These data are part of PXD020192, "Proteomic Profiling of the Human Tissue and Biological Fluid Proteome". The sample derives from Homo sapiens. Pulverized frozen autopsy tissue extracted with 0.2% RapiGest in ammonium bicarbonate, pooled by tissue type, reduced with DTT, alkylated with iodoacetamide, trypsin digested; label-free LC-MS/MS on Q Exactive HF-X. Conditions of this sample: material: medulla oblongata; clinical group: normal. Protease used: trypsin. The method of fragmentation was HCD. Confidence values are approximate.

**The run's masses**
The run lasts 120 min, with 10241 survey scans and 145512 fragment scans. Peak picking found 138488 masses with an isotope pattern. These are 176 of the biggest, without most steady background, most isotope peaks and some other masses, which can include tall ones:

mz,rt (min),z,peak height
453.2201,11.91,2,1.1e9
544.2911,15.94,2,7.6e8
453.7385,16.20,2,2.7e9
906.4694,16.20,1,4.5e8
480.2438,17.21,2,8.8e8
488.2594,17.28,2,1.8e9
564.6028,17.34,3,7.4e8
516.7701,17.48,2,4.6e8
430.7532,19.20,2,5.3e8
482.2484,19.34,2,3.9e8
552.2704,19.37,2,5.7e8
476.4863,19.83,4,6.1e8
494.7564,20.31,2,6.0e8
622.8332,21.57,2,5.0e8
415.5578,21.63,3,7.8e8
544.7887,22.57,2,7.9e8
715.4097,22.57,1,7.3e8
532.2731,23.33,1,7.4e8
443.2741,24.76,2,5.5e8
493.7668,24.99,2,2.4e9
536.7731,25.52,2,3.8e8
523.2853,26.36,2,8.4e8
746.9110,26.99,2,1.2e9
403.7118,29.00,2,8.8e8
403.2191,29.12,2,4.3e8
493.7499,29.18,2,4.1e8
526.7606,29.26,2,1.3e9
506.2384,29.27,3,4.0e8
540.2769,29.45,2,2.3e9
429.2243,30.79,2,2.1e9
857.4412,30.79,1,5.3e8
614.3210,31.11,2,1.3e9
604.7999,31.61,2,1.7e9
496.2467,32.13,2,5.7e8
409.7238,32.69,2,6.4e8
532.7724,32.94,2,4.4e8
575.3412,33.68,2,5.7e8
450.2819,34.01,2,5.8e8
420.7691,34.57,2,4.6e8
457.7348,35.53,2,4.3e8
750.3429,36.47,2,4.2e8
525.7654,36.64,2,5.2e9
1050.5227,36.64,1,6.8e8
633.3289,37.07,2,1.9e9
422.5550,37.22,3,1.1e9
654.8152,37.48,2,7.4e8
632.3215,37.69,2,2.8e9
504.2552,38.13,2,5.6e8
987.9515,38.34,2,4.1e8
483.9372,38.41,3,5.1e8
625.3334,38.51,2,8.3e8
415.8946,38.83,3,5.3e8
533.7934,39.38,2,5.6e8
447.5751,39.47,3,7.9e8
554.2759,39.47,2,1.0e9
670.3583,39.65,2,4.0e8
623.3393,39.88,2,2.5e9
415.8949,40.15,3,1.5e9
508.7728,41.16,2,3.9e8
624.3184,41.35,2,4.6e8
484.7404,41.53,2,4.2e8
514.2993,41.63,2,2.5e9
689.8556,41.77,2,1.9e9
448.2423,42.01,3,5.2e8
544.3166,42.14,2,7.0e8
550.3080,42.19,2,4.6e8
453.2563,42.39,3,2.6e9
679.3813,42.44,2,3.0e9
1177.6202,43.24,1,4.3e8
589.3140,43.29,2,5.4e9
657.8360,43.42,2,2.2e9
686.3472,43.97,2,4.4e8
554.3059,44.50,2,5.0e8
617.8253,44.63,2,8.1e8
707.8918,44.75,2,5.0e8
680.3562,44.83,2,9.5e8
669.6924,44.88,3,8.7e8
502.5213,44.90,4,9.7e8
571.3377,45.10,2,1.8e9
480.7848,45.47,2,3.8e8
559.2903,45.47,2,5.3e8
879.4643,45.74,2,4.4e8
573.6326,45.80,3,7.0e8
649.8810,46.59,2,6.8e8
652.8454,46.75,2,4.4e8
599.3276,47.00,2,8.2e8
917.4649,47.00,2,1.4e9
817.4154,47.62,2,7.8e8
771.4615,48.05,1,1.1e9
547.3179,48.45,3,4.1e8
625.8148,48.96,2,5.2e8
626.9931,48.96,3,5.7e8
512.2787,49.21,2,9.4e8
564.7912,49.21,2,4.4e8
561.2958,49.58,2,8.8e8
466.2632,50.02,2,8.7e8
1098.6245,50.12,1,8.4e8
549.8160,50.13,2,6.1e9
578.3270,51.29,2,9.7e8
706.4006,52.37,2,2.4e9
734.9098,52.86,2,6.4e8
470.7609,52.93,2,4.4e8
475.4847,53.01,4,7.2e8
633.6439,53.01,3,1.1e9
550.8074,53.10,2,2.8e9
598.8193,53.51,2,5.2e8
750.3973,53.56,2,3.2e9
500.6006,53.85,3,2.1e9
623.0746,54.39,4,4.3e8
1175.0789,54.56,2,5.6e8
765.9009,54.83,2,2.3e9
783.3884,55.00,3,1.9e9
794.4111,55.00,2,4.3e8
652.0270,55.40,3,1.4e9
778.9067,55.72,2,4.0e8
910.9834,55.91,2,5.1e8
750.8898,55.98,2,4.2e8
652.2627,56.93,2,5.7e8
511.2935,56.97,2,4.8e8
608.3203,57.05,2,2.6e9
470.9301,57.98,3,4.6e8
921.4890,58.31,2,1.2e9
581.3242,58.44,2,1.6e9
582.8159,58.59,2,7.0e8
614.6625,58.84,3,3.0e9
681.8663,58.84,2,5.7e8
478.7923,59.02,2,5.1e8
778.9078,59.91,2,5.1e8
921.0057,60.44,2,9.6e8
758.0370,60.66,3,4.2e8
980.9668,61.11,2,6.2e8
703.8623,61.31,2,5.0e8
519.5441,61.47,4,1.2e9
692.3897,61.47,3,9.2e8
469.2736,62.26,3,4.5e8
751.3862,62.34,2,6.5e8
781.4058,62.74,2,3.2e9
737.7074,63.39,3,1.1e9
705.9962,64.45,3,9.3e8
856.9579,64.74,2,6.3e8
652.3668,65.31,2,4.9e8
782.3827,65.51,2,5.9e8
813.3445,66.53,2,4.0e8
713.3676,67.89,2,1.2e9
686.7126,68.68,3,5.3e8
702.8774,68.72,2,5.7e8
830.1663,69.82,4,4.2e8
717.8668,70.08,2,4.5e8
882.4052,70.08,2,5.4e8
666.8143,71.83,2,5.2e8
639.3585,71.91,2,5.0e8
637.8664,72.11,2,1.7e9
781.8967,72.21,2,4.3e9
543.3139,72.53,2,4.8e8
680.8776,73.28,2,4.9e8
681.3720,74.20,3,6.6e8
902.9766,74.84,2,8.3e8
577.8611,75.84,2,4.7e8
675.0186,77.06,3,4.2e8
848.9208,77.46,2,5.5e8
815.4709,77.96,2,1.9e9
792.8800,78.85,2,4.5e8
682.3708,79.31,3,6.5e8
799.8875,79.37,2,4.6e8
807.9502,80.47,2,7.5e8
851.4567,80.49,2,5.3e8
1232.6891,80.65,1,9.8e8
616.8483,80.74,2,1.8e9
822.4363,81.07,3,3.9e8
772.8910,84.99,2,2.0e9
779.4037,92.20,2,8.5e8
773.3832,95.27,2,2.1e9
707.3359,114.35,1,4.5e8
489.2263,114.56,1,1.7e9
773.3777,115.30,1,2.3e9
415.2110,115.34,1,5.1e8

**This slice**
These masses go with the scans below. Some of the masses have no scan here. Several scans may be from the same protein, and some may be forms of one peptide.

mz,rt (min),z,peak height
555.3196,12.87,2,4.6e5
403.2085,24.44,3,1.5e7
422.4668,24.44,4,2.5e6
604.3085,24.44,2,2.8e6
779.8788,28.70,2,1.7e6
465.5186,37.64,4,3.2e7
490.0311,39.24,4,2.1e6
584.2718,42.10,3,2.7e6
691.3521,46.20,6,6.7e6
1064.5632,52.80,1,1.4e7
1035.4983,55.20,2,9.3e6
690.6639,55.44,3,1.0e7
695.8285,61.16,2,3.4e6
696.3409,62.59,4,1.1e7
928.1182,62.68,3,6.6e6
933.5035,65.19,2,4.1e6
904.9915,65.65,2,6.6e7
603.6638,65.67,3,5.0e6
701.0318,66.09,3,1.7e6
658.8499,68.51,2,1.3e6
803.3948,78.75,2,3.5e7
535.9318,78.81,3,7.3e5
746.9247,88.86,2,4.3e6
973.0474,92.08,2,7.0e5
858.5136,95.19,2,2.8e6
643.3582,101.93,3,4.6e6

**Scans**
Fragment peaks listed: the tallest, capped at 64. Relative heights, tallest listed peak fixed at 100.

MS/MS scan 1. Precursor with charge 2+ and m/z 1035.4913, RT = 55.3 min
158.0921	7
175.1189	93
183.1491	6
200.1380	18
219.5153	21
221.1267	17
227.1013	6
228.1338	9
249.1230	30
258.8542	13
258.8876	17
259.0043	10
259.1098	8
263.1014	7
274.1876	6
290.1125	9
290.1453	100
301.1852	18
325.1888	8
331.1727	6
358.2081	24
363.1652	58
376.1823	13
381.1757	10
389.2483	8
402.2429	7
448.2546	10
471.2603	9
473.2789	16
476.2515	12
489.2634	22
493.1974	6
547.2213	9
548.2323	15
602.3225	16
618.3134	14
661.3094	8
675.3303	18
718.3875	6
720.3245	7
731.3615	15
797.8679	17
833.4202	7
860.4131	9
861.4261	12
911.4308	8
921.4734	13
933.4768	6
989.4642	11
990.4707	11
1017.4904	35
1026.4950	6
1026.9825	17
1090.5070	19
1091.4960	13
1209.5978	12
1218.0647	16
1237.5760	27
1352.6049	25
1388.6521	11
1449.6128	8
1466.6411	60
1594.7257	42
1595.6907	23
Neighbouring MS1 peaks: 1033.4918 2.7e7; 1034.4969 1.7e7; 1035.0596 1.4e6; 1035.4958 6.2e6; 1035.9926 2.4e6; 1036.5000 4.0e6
Proposed peptide: TFNIKNDFTEEEEAQVR 0.99
Fragment ions: y(1)+ at 175.12, y(2)+ at 274.19, y(3)+ at 402.24, y(4)+ at 473.28, y(5)+ at 602.32, y(6)+ at 731.36, y(7)+ at 860.41, y(8)+ at 989.46, y(9)+ at 1090.51, y(10)+ at 1237.58, y(11)+ at 1352.60, y(12)+ at 1466.64, y(13)+ at 1594.73, y(13)++ at 797.87, y(15)++ at 911.43, b(2)+ at 249.12, b(3)+ at 363.17, b(4)+ at 476.25, b(6)+ at 718.39, b(7)+ at 833.42, y(1)-NH3+ at 158.09, y(12)-NH3+ at 1449.61, b(11)-H2O++ at 661.31, a(2)+ at 221.13, a(4)+ at 448.25, prec-H2O++ at 1026.50, prec-NH3++ at 1026.98, internal NI-CO at 200.14, internal NI at 228.13, internal DF at 263.10, y(8)+ M+1 at 990.47

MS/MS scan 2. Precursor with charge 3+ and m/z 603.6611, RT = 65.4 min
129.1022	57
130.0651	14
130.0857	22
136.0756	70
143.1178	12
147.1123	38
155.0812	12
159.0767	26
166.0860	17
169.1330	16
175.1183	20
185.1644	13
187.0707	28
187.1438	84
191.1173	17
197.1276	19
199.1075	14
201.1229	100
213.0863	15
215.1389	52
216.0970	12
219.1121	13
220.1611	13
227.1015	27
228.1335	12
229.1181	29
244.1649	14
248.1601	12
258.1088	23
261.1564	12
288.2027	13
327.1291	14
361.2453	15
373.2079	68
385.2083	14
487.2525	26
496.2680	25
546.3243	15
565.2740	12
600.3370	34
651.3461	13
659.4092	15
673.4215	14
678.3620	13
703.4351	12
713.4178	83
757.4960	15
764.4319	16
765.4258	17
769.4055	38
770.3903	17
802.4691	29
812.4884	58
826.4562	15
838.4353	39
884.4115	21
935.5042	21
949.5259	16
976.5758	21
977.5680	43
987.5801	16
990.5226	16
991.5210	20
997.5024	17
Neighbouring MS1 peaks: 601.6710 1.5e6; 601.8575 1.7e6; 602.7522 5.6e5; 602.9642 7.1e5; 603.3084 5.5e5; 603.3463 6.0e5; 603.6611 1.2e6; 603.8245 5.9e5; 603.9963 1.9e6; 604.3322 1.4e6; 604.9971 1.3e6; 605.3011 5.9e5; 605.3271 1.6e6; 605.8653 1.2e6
Proposed peptide: TLASAGGPDNLVLLNPEK 0.90
Fragment ions: y(1)+ at 147.11, y(4)+ at 487.25, y(5)+ at 600.34, y(6)+ at 713.42, y(7)+ at 812.49, b(2)+ at 215.14, b(4)+ at 373.21, b(10)+ at 884.41, b(11)+ at 997.50, y(1)-H2O+ at 129.10, y(1)-NH3+ at 130.09, b(2)-H2O+ at 197.13, a(2)+ at 187.14, internal SAG at 216.10, internal PDN at 327.13

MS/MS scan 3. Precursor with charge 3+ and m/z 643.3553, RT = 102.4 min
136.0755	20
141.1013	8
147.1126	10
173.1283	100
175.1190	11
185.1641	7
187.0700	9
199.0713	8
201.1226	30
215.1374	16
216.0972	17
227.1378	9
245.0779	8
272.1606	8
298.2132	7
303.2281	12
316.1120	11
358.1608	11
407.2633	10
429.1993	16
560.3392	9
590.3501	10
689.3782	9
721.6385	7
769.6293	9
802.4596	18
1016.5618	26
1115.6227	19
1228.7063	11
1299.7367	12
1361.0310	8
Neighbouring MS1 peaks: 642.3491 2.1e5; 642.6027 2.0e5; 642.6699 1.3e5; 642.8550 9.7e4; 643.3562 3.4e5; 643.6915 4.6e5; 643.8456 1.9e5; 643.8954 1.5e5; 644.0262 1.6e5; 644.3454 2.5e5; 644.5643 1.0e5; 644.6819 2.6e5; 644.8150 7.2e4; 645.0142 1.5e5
Proposed peptide: SLADELALVDVLEDK[Carbamidomethyl]LK 0.50; or SLADELALVDVLED[Carbamidomethyl]KLK 0.20
The peaks do not settle the modification site.
Fragment ions under the best match: y(1)+ at 147.11, y(4)+ at 560.34, y(5)+ at 689.38, y(6)+ at 802.46, y(8)+ at 1016.56, y(9)+ at 1115.62, y(10)+ at 1228.71, y(11)+ at 1299.74, b(2)+ at 201.12, b(3)+ at 272.16, a(2)+ at 173.13, internal AD at 187.07, internal DE at 245.08, internal LAL at 298.21, internal ADE at 316.11, internal DEL at 358.16, internal LADE at 429.20

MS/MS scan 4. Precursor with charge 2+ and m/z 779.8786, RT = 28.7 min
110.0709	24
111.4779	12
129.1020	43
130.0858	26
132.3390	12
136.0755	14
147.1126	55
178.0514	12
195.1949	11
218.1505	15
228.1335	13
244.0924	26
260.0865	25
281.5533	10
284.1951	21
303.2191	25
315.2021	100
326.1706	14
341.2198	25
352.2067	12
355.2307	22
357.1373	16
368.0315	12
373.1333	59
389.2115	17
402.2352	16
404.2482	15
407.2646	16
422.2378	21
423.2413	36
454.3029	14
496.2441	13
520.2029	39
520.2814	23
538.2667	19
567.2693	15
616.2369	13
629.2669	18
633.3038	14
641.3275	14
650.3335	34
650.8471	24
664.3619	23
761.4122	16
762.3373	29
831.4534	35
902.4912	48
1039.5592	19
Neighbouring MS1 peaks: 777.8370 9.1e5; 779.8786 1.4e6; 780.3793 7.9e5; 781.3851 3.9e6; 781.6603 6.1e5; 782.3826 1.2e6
Proposed peptide: [Carbamidomethyl]-SDPYHATSGALSPAK 0.75
Fragment ions: y(1)+ at 147.11, y(2)+ at 218.15, y(3)+ at 315.20, y(4)+ at 402.24, y(9)+ at 831.45, y(10)+ at 902.49, y(11)+ at 1039.56, y(11)++ at 520.28, y(13)++ at 650.33, b(2)+ at 260.09, b(3)+ at 357.14, b(4)+ at 520.20, y(1)-H2O+ at 129.10, y(1)-NH3+ at 130.09, y(13)-H2O++ at 641.33, imm. H at 110.07, imm. Y at 136.08

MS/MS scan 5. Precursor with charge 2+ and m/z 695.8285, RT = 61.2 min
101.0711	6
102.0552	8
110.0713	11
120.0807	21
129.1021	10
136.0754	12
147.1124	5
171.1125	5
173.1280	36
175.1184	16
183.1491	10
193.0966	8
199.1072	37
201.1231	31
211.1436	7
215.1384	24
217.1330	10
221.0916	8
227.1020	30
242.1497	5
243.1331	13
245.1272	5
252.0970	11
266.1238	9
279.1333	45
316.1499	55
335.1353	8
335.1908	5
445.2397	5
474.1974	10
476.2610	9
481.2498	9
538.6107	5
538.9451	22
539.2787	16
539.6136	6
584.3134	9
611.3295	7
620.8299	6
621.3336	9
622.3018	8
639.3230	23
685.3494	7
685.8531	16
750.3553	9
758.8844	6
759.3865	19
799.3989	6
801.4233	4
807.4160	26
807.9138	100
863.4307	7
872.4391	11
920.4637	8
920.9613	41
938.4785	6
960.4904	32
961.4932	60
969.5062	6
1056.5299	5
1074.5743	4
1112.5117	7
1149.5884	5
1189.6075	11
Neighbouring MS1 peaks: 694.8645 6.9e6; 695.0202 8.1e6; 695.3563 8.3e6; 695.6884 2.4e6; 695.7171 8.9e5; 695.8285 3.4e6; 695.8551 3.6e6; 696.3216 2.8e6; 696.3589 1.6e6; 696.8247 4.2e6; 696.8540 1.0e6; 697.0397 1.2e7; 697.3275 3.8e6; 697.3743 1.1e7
Proposed peptide: AGHPLYPFNDPY 0.50
Fragment ions: y(2)+ at 279.13, b(3)+ at 266.12, b(5)+ at 476.26, b(6)+ at 639.32, b(10)+ at 1112.51, a(2)+ at 101.07, a(6)+ at 611.33, imm. H at 110.07, imm. F at 120.08, imm. Y at 136.08

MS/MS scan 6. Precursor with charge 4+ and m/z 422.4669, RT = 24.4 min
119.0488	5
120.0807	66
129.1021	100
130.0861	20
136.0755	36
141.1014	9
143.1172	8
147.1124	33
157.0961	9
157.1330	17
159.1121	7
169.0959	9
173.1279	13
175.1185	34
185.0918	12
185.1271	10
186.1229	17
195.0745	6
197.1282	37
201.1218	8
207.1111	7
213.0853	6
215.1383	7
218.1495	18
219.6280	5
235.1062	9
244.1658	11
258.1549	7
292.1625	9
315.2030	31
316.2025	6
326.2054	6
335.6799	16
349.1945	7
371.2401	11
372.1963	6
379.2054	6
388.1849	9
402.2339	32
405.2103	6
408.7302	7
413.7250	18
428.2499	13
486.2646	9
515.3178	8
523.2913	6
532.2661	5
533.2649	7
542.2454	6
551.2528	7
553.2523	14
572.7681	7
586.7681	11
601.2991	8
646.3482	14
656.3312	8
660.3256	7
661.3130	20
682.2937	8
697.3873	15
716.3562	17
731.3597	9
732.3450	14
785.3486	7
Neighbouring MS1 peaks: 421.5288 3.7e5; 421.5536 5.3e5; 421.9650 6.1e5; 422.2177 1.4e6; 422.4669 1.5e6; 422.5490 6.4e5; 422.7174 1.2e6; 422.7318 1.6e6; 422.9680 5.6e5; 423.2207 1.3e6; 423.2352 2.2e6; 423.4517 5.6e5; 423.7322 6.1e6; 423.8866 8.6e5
Proposed peptide: GKSDPYHATSGALSPAK 0.99
Fragment ions: y(1)+ at 147.11, y(2)+ at 218.15, y(3)+ at 315.20, y(4)+ at 402.23, y(5)+ at 515.32, b(2)+ at 186.12, b(4)+ at 388.18, b(7)+ at 785.35, b(11)++ at 551.25, b(12)++ at 586.77, y(1)-H2O+ at 129.10, y(1)-NH3+ at 130.09, y(2)-NH3+ at 201.12, b(2)-NH3+ at 169.10, b(11)-H2O++ at 542.25, imm. Y at 136.08

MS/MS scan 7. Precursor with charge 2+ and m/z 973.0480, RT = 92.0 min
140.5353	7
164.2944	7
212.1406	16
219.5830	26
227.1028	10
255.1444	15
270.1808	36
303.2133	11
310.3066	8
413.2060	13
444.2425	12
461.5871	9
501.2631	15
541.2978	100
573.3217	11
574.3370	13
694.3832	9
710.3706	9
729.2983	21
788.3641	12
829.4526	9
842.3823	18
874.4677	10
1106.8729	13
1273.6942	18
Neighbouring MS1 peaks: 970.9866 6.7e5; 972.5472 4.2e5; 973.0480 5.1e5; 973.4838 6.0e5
Proposed peptide: VGIFPRTYIELLPPAEK via the M+2 peak 0.60
Fragment ions: y(4)+ at 444.24, y(5)+ at 541.30, y(11)+ at 1273.69, b(3)+ at 270.18

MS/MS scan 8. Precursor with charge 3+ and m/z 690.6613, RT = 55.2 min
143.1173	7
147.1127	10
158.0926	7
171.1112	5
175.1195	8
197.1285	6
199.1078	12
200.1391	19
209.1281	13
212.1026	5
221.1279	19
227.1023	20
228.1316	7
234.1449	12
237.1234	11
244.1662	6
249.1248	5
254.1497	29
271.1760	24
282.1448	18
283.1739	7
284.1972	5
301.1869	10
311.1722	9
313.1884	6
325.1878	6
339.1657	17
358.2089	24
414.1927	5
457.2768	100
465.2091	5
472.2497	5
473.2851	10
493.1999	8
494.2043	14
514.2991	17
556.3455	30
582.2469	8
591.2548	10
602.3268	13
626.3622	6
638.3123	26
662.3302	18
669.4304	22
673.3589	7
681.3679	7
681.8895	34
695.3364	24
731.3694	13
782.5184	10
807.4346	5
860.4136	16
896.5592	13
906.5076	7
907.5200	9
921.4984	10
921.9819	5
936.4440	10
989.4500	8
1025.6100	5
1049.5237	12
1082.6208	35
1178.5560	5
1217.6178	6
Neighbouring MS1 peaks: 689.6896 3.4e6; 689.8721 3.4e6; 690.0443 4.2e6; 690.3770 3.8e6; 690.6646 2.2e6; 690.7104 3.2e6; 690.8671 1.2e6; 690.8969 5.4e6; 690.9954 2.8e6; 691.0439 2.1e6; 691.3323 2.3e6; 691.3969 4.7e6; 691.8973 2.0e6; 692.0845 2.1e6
Same neutral mass as scan 1, at another charge and at about the same time. Recurring here: scan 1's b(2)+, y(1)+, y(4)+, y(5)+, y(6)+, y(7)+ and y(8)+.
Proposed peptide: TFNIKNDFTEEEEAQVR 0.90
Fragment ions: y(1)+ at 175.12, y(4)+ at 473.29, y(5)+ at 602.33, y(6)+ at 731.37, y(7)+ at 860.41, y(8)+ at 989.45, b(2)+ at 249.12, y(1)-NH3+ at 158.09, a(2)+ at 221.13

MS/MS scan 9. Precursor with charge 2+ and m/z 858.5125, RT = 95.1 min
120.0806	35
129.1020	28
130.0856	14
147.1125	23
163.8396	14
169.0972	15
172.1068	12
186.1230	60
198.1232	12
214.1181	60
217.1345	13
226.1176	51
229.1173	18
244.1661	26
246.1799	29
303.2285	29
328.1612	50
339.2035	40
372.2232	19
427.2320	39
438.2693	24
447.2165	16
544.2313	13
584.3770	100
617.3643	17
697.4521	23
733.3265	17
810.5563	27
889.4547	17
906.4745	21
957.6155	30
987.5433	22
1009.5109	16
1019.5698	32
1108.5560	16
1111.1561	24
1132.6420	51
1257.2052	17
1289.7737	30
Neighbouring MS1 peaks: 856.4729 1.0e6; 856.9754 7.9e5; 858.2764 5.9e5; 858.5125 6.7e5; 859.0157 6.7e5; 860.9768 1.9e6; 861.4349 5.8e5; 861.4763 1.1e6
Proposed peptide: NVNVFK[Carbamidomethyl]FIIPQIVK 0.75
Fragment ions: y(1)+ at 147.11, y(2)+ at 246.18, y(5)+ at 584.38, y(6)+ at 697.45, y(7)+ at 810.56, y(8)+ at 957.62, y(10)+ at 1289.77, b(2)+ at 214.12, b(3)+ at 328.16, b(4)+ at 427.23, b(7)+ at 906.47, b(8)+ at 1019.57, b(9)+ at 1132.64, y(1)-H2O+ at 129.10, y(1)-NH3+ at 130.09, b(7)-NH3+ at 889.45, a(2)+ at 186.12, internal PQ-CO at 198.12, internal PQ at 226.12, internal IPQ at 339.20, internal PQIV at 438.27, imm. F at 120.08

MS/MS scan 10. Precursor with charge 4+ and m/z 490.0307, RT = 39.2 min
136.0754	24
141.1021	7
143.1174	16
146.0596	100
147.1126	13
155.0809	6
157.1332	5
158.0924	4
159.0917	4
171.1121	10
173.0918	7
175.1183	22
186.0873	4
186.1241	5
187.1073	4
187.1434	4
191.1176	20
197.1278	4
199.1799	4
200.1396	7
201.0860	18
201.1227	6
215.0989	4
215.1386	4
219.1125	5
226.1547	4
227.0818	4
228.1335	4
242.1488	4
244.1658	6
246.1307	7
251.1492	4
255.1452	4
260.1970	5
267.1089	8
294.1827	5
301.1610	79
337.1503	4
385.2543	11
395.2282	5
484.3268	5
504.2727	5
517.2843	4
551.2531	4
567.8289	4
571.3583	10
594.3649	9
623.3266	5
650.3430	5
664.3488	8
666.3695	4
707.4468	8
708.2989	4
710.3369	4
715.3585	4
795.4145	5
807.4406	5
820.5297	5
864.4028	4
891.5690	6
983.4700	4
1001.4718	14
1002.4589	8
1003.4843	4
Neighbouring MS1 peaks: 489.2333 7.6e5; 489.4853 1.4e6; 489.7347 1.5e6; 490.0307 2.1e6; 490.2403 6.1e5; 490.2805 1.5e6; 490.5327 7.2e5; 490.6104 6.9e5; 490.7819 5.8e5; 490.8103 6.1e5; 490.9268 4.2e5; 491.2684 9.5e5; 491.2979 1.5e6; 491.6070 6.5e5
Proposed peptide: AFGQAKHQPTAIIAKTFK 0.90
Fragment ions: y(1)+ at 147.11, y(2)+ at 294.18, y(3)+ at 395.23, y(5)+ at 594.36, y(6)+ at 707.45, y(7)+ at 820.53, y(8)+ at 891.57, b(2)+ at 219.11, a(2)+ at 191.12

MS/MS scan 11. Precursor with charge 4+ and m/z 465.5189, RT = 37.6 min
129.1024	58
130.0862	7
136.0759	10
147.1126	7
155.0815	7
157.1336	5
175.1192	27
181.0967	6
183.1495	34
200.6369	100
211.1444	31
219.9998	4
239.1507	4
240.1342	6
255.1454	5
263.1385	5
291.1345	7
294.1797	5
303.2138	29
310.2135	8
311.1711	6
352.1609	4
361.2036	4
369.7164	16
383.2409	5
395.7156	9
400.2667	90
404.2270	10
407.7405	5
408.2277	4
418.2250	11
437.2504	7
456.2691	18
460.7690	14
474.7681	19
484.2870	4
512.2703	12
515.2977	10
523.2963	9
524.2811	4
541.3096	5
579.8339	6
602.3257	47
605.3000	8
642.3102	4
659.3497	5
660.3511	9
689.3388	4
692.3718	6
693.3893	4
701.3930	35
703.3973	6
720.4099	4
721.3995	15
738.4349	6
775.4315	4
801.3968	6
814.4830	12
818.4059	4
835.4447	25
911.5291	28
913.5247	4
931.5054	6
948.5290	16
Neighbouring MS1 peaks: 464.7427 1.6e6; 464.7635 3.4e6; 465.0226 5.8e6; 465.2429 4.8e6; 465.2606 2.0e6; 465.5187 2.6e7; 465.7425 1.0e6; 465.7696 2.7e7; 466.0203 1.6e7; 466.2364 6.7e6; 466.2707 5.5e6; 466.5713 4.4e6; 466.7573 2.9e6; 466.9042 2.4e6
Proposed peptide: KLAAGHELQPLAIVDQR 0.55; or KLAAGHEQLPLAIVDQR 0.05
These differ by one swap of neighbours.
Fragment ions under the best match: y(1)+ at 175.12, y(6)+ at 701.39, y(7)+ at 814.48, y(7)++ at 407.74, y(8)+ at 911.53, y(8)++ at 456.27, b(9)+ at 948.53, b(9)++ at 474.77, b(10)++ at 523.30, b(11)++ at 579.83, b(9)-NH3+ at 931.51

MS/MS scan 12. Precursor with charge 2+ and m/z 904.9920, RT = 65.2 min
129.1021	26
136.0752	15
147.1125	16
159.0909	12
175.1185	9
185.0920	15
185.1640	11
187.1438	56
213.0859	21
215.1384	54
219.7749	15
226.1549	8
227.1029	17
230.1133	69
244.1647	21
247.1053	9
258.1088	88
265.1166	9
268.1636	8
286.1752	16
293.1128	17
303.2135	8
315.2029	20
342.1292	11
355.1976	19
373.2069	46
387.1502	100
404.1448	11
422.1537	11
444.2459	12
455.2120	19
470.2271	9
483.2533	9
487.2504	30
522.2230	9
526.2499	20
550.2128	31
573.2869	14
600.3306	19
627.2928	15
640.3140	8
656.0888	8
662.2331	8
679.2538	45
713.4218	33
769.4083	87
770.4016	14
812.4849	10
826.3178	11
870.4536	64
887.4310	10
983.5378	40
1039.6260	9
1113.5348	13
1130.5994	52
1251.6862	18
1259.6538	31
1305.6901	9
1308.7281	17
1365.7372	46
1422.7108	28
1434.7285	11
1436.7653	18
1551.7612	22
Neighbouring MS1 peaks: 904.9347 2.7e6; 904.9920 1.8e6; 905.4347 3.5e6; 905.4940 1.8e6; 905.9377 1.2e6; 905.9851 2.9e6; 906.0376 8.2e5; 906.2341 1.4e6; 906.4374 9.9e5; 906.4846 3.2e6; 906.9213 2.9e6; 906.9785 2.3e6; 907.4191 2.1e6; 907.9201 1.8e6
The same neutral mass as scan 2, in a different charge state and at about the same time. Recurring here: scan 2's b(2)+, b(4)+, y(1)+, y(4)+, y(5)+, y(6)+ and y(7)+.
Proposed peptide: TLASAGGPDNLVLLNPEK 0.99
Fragment ions: y(1)+ at 147.11, y(4)+ at 487.25, y(5)+ at 600.33, y(6)+ at 713.42, y(7)+ at 812.48, y(9)+ at 1039.63, y(11)+ at 1251.69, y(12)+ at 1308.73, y(13)+ at 1365.74, b(2)+ at 215.14, b(3)+ at 286.18, b(4)+ at 373.21, b(5)+ at 444.25, b(15)+ at 1436.77, y(1)-H2O+ at 129.10, y(4)-NH3+ at 470.23, b(3)-H2O+ at 268.16, b(4)-H2O+ at 355.20, b(6)-H2O+ at 483.25, b(14)-NH3+ at 1305.69, a(2)+ at 187.14, internal ASA at 230.11

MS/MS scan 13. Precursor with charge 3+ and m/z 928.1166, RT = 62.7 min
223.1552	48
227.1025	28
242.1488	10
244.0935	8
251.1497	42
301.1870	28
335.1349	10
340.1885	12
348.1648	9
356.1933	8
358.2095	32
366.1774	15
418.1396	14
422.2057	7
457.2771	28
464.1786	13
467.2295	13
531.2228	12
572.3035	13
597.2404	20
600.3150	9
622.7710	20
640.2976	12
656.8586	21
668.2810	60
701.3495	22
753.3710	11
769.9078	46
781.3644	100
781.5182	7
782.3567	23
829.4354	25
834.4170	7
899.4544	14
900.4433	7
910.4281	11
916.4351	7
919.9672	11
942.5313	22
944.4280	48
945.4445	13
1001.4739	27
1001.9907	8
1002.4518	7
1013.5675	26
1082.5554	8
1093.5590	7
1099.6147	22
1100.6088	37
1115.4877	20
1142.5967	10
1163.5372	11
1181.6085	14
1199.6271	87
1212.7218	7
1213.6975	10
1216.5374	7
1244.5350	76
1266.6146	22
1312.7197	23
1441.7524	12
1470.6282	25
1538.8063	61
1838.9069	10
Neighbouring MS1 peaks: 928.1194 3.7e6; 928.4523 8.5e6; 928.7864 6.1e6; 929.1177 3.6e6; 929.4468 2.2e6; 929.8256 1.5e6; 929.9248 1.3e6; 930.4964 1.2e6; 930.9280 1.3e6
Proposed peptide: HIDC[Carbamidomethyl]AAIYGNEPEIGEALKEDVGPGK 0.99
Fragment ions: y(3)+ at 301.19, y(4)+ at 358.21, y(5)+ at 457.28, y(6)+ at 572.30, y(7)+ at 701.35, y(8)+ at 829.44, y(9)+ at 942.53, y(10)+ at 1013.57, y(11)+ at 1142.60, y(12)+ at 1199.63, y(12)++ at 600.32, y(13)+ at 1312.72, y(13)++ at 656.86, y(14)+ at 1441.75, y(15)+ at 1538.81, y(15)++ at 769.91, y(16)++ at 834.42, y(18)+ at 1838.91, y(18)++ at 919.97, y(21)++ at 1093.56, y(24)++ at 1266.61, b(2)+ at 251.15, b(3)+ at 366.18, b(5)+ at 597.24, b(6)+ at 668.28, b(7)+ at 781.36, b(8)+ at 944.43, b(10)+ at 1115.49, b(11)+ at 1244.54, b(11)++ at 622.77, b(13)+ at 1470.63, b(21)++ at 1163.54, y(12)-H2O+ at 1181.61, b(3)-H2O+ at 348.16, a(2)+ at 223.16, a(7)+ at 753.37, a(8)+ at 916.44, a(11)+ at 1216.54, internal EP at 227.10, internal NE at 244.09, internal YGN at 335.13, internal PEI at 340.19, internal DC[Carbamidomethyl]AA at 418.14, internal YGNE at 464.18

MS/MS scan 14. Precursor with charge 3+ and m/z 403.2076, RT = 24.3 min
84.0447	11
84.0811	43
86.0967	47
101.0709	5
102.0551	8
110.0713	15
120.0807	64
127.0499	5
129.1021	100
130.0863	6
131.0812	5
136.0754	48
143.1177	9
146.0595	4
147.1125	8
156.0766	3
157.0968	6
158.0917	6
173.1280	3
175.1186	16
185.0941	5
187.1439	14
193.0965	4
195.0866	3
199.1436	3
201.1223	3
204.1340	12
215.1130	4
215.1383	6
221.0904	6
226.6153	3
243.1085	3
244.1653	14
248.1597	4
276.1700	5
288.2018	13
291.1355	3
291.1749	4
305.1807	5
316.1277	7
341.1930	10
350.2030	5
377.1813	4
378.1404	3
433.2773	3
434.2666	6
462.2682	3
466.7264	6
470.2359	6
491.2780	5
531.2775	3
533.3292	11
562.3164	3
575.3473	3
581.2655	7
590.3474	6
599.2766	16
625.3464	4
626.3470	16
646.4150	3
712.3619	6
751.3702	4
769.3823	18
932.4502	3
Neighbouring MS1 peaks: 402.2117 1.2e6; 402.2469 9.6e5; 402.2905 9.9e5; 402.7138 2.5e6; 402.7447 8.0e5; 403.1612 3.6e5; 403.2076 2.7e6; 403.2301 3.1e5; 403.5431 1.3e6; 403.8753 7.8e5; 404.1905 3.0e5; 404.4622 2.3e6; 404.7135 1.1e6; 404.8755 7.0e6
Proposed peptide: FKYGIEEHGK 0.99
Fragment ions: y(1)+ at 147.11, y(2)+ at 204.13, y(3)+ at 341.19, y(4)+ at 470.24, y(5)+ at 599.28, y(6)+ at 712.36, y(7)+ at 769.38, y(8)+ at 932.45, y(8)++ at 466.73, b(2)+ at 276.17, y(1)-H2O+ at 129.10, y(1)-NH3+ at 130.09, y(4)-H2O++ at 226.62, y(5)-H2O+ at 581.27, y(5)-H2O++ at 291.14, y(7)-H2O+ at 751.37, internal YG-CO at 193.10, internal HG at 195.09, internal YG at 221.09, internal KYGI at 462.27, imm. E-H2O at 84.04, imm. K-NH3 at 84.08, imm. L/I at 86.10, imm. E at 102.06, imm. H at 110.07, imm. F at 120.08, imm. Y at 136.08

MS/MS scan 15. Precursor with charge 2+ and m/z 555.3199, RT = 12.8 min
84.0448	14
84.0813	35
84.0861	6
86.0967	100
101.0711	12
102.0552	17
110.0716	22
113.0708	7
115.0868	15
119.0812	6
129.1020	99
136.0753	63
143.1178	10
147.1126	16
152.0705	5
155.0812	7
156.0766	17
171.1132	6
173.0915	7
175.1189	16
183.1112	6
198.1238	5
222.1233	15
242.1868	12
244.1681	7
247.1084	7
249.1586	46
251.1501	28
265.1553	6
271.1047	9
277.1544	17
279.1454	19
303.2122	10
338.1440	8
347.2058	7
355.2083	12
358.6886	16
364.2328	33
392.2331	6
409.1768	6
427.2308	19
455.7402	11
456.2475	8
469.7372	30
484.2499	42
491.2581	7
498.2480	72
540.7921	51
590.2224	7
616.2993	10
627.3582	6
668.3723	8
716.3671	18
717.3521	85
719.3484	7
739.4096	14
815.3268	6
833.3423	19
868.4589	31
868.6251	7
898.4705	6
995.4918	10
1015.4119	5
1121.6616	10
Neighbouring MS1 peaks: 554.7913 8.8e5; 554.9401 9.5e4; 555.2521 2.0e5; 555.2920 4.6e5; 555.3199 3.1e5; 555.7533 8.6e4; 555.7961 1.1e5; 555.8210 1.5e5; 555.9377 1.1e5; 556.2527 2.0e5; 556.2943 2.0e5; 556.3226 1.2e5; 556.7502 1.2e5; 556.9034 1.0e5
Proposed peptide: LKEAIAEHAK 0.99
Fragment ions: y(1)+ at 147.11, y(3)+ at 355.21, y(4)+ at 484.25, y(6)+ at 668.37, y(7)+ at 739.41, y(8)+ at 868.46, b(2)+ at 242.19, y(1)-H2O+ at 129.10, internal AEH at 338.14, imm. E-H2O at 84.04, imm. K-NH3 at 84.08, imm. L/I at 86.10, imm. E at 102.06, imm. H at 110.07

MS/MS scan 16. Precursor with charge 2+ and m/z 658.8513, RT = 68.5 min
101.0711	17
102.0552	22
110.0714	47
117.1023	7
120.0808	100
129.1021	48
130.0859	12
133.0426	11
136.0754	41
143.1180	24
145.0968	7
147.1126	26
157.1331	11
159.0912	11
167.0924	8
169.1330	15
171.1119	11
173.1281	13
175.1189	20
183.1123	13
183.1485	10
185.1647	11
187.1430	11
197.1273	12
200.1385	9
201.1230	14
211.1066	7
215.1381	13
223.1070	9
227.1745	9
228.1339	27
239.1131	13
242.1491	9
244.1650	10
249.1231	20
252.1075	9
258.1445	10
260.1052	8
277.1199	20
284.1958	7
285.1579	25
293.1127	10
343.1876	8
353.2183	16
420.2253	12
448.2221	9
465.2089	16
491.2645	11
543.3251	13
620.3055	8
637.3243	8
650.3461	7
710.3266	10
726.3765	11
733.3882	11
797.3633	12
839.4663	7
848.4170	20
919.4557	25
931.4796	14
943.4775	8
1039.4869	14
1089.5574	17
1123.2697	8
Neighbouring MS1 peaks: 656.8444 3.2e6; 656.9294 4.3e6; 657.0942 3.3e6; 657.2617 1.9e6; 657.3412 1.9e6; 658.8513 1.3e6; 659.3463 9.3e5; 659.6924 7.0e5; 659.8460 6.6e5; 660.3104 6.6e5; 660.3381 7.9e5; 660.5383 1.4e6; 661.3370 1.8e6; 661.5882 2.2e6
Proposed peptide: LNGLADLEAC[Carbamidomethyl]IK 0.99
Fragment ions: y(1)+ at 147.11, y(3)+ at 420.23, y(4)+ at 491.26, y(5)+ at 620.31, y(6)+ at 733.39, y(7)+ at 848.42, y(8)+ at 919.46, y(10)+ at 1089.56, b(2)+ at 228.13, b(3)+ at 285.16, y(1)-H2O+ at 129.10, y(1)-NH3+ at 130.09, b(2)-NH3+ at 211.11, b(10)-H2O+ at 1039.49, a(2)+ at 200.14, internal GLA at 242.15, imm. E at 102.06, imm. C(cam) at 133.04

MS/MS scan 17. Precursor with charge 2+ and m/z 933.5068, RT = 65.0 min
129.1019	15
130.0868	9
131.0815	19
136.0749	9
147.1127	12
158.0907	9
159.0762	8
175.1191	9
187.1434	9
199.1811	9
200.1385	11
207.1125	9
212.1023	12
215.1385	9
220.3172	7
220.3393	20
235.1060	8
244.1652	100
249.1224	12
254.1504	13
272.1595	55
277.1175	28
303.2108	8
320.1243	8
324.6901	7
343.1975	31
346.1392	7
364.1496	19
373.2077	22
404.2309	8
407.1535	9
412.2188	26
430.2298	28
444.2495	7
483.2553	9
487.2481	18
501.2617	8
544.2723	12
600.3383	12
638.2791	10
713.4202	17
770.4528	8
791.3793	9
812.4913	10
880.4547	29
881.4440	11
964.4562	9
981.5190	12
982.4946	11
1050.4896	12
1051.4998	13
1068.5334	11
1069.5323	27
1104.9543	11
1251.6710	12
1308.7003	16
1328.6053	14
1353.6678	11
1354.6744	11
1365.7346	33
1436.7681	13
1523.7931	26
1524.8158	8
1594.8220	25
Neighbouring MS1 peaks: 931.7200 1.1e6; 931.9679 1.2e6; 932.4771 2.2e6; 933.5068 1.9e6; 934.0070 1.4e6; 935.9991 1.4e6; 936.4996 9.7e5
Against scan 12, the neutral mass is about 57.03 Da heavier. The peaks in common include that scan's y(1)+, y(4)+, y(5)+, y(6)+, y(7)+, y(11)+, y(12)+ and y(13)+. Shifted by that mass: that scan's b(2)+ to 272.16, b(3)+ to 343.20, b(4)+ to 430.23.
Proposed peptide: [Carbamidomethyl]-TLASAGGPDNLVLLNPEK 0.80
Fragment ions: y(1)+ at 147.11, y(3)+ at 373.21, y(4)+ at 487.25, y(5)+ at 600.34, y(6)+ at 713.42, y(7)+ at 812.49, y(11)+ at 1251.67, y(12)+ at 1308.70, y(13)+ at 1365.73, y(14)+ at 1436.77, y(15)+ at 1523.79, y(16)+ at 1594.82, b(1)+ at 159.08, b(2)+ at 272.16, b(3)+ at 343.20, b(4)+ at 430.23, b(5)+ at 501.26, y(1)-H2O+ at 129.10, y(1)-NH3+ at 130.09, b(2)-H2O+ at 254.15, b(4)-H2O+ at 412.22, b(5)-H2O+ at 483.26, a(1)+ at 131.08, a(2)+ at 244.17, internal NP at 212.10

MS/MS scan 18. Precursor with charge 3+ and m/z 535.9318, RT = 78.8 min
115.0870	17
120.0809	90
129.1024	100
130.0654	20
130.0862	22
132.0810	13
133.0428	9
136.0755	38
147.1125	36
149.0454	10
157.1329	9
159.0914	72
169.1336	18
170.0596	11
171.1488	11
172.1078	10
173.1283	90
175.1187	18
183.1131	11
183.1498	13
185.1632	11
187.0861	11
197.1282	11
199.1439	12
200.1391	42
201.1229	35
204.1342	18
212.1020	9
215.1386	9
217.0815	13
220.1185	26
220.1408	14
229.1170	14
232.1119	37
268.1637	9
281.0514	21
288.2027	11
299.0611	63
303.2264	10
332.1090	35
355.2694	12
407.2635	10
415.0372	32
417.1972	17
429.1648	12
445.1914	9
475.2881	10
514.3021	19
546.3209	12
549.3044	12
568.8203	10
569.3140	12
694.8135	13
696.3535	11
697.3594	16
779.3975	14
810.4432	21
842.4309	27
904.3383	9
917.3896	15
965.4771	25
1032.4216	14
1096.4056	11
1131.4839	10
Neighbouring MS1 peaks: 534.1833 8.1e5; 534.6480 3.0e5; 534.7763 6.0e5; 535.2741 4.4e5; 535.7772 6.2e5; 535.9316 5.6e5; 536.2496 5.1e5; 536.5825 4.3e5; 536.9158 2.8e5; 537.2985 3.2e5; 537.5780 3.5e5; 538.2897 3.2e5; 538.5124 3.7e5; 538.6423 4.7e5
Proposed peptide: TDDIPVWDQEFLK 0.99
Fragment ions: y(1)+ at 147.11, y(3)+ at 407.26, y(3)++ at 204.13, y(6)+ at 779.40, y(7)+ at 965.48, b(2)+ at 217.08, b(3)+ at 332.11, b(4)+ at 445.19, y(1)-H2O+ at 129.10, y(1)-NH3+ at 130.09, a(4)+ at 417.20, imm. F at 120.08, imm. W at 159.09

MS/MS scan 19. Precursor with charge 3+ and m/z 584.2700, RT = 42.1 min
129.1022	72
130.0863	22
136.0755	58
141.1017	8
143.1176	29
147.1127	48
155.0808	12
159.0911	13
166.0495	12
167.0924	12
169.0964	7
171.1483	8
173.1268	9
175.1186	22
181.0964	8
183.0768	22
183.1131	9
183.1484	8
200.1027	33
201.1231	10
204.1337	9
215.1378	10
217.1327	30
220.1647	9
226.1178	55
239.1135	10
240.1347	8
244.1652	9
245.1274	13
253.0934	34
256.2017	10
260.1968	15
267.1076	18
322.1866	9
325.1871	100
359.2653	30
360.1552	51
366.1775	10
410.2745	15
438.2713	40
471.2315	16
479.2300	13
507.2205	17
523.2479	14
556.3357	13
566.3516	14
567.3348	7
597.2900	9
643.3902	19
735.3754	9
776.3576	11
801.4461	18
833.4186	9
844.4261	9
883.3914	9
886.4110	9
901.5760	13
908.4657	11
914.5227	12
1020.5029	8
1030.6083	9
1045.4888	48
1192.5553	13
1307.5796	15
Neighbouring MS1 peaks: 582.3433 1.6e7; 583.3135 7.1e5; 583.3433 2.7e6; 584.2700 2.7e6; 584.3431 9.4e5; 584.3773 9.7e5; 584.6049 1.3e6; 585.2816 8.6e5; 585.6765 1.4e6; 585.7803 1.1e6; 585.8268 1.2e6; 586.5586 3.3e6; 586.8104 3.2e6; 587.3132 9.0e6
Proposed peptide: AQPFDFPDDNQNSKK 0.90
Fragment ions: y(1)+ at 147.11, y(9)+ at 1045.49, y(9)++ at 523.25, y(10)+ at 1192.56, y(11)+ at 1307.58, y(13)++ at 776.36, b(2)+ at 200.10, y(1)-H2O+ at 129.10, y(1)-NH3+ at 130.09, b(2)-NH3+ at 183.08

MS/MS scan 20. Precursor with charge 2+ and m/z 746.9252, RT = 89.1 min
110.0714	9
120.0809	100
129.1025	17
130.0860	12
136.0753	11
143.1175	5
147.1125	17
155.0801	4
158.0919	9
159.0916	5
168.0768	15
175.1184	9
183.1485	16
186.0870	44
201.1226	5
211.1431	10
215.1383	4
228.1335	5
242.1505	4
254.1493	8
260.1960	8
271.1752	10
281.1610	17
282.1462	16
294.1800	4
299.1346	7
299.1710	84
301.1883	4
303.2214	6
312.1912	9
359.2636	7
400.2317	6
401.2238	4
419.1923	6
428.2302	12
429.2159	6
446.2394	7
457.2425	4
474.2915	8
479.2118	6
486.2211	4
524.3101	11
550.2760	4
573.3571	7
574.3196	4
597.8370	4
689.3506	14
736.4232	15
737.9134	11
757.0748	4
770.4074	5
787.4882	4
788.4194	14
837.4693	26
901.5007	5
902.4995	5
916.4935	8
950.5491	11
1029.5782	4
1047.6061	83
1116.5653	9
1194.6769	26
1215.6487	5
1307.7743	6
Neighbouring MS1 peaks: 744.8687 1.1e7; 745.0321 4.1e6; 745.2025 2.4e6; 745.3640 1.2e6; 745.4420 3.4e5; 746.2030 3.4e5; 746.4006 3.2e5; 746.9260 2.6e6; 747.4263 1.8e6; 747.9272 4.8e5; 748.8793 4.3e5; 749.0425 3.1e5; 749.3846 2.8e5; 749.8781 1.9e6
Proposed peptide: QGIFPITYVDVIK 0.99
Fragment ions: y(1)+ at 147.11, y(2)+ at 260.20, y(3)+ at 359.26, y(4)+ at 474.29, y(5)+ at 573.36, y(6)+ at 736.42, y(7)+ at 837.47, y(8)+ at 950.55, y(9)+ at 1047.61, y(9)++ at 524.31, y(10)+ at 1194.68, y(10)++ at 597.84, b(2)+ at 186.09, b(3)+ at 299.17, b(4)+ at 446.24, y(1)-H2O+ at 129.10, y(1)-NH3+ at 130.09, b(2)-H2O+ at 168.08, b(3)-H2O+ at 281.16, b(3)-NH3+ at 282.15, b(4)-H2O+ at 428.23, b(4)-NH3+ at 429.22, b(10)-H2O+ at 1116.57, b(11)-H2O+ at 1215.65, a(2)+ at 158.09, a(3)+ at 271.18, prec-H2O++ at 737.91, internal PI-CO at 183.15, internal PI at 211.14, internal IT at 215.14, internal PIT-H2O at 294.18, internal PIT at 312.19, internal TYVD at 479.21, internal PITYV at 574.32, internal PITYVD at 689.35, imm. F at 120.08, imm. Y at 136.08

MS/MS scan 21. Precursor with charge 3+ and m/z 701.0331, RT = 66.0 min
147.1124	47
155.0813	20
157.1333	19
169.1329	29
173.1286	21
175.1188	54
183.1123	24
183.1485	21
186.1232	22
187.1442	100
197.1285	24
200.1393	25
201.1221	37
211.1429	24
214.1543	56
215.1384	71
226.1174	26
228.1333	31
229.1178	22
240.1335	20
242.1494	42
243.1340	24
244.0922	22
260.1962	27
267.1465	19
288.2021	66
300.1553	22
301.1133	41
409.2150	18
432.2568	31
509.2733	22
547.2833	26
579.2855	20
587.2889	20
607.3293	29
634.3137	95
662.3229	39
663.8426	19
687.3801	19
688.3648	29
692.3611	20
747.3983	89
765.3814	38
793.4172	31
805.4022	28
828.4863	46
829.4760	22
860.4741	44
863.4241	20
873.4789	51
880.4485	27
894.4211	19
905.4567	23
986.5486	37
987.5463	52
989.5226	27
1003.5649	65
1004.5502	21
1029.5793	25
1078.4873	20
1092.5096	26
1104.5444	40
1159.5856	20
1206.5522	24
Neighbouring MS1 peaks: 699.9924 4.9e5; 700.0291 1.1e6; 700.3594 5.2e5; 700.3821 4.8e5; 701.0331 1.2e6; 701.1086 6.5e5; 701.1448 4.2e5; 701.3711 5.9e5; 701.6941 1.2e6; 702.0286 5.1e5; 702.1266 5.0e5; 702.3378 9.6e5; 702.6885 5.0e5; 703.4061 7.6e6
Proposed peptide: KYSIFTEKDEILSDVASR 0.99
Fragment ions: y(1)+ at 175.12, y(4)+ at 432.26, y(5)+ at 547.28, y(6)+ at 634.31, y(7)+ at 747.40, y(8)+ at 860.47, y(9)+ at 989.52, y(10)+ at 1104.54, y(14)++ at 805.40, y(16)++ at 905.46

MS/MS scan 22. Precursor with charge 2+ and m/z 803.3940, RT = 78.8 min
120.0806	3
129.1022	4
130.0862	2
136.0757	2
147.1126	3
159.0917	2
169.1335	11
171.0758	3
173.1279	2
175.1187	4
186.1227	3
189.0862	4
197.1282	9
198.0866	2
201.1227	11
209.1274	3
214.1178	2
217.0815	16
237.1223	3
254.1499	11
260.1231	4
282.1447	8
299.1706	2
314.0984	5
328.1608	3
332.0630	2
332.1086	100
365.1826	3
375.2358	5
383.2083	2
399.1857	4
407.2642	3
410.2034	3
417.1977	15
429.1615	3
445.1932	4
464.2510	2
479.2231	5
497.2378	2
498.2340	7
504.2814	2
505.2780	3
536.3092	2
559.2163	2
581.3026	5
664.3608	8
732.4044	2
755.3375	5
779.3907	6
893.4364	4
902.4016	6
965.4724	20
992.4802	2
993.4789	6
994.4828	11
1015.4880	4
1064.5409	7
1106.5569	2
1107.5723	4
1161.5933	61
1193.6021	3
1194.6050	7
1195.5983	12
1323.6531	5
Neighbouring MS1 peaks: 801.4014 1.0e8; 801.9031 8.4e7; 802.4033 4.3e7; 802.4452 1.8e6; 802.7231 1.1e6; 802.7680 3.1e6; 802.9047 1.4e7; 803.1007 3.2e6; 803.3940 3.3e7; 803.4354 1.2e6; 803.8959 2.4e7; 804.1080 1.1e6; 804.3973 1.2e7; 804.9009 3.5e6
Same neutral mass as scan 18, at another charge and at about the same time. The peaks in common include scan 18's b(2)+, b(3)+, b(4)+, y(1)+, y(3)+, y(6)+ and y(7)+.
Proposed peptide: TDDIPVWDQEFLK 0.99
Fragment ions: y(1)+ at 147.11, y(3)+ at 407.26, y(4)+ at 536.31, y(5)+ at 664.36, y(6)+ at 779.39, y(7)+ at 965.47, y(8)+ at 1064.54, y(9)+ at 1161.59, y(9)++ at 581.30, b(2)+ at 217.08, b(3)+ at 332.11, b(4)+ at 445.19, y(1)-H2O+ at 129.10, y(1)-NH3+ at 130.09, b(3)-H2O+ at 314.10, a(2)+ at 189.09, a(4)+ at 417.20, internal PV-CO at 169.13, internal PV at 197.13, internal PVW at 383.21, internal PVWD at 498.23, internal WDQE at 559.22, internal PVWDQE at 755.34, imm. F at 120.08, imm. W at 159.09

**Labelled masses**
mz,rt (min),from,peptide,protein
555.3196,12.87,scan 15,LKEAIAEHAK,PREPL
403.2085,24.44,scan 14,FKYGIEEHGK,GJA1
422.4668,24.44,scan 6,GKSDPYHATSGALSPAK,GJA1
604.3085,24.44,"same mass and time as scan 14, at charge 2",FKYGIEEHGK,GJA1
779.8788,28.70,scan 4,[Carbamidomethyl]-SDPYHATSGALSPAK (uncertain),"GJA1, if the peptide is right"
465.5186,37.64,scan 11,KLAAGHELQPLAIVDQR (uncertain),"GJA1, if the peptide is right"
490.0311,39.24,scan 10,AFGQAKHQPTAIIAKTFK,TKT
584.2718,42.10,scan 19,AQPFDFPDDNQNSKK,GJA1
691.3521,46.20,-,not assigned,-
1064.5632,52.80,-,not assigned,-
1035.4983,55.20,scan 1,TFNIKNDFTEEEEAQVR,SKP1
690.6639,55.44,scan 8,TFNIKNDFTEEEEAQVR,SKP1
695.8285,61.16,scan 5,AGHPLYPFNDPY (uncertain),"AKR1A1, if the peptide is right"
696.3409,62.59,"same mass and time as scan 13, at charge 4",HIDC[Carbamidomethyl]AAIYGNEPEIGEALKEDVGPGK,AKR1A1
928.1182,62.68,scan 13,HIDC[Carbamidomethyl]AAIYGNEPEIGEALKEDVGPGK,AKR1A1
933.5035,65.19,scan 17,[Carbamidomethyl]-TLASAGGPDNLVLLNPEK (uncertain),"ADD1, if the peptide is right"
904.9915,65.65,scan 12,TLASAGGPDNLVLLNPEK,ADD1
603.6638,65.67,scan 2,TLASAGGPDNLVLLNPEK,ADD1
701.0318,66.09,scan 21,KYSIFTEKDEILSDVASR,ATG4B
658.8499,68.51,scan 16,LNGLADLEAC[Carbamidomethyl]IK,PREPL
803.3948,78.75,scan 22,TDDIPVWDQEFLK,SKP1
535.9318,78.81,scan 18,TDDIPVWDQEFLK,SKP1
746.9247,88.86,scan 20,QGIFPITYVDVIK,SORBS1
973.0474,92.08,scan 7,VGIFPRTYIELLPPAEK via the M+2 peak (uncertain),"SORBS1, if the peptide is right"
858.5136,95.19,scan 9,NVNVFK[Carbamidomethyl]FIIPQIVK (uncertain),"LDHB, if the peptide is right"
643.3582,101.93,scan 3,SLADELALVDVLEDK[Carbamidomethyl]LK (uncertain),"LDHB, if the peptide is right"

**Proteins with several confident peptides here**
- Scans 1, 8, 18 and 22: 2 peptides of S-phase kinase-associated protein 1 (SKP1, P63208). These scans cover residues 82-94 and 138-154 of its 163 residues.
- Scans 6, 14 and 19: 3 peptides of Gap junction alpha-1 protein (GJA1, P17302). These scans cover residues 135-144, 242-258 and 332-346 of its 382 residues. Scans 4 and 11 may belong here too.
- Scans 15 and 16: 2 peptides of Prolyl endopeptidase-like (PREPL, Q4J6C6). These scans cover residues 529-540 and 660-669 of its 727 residues.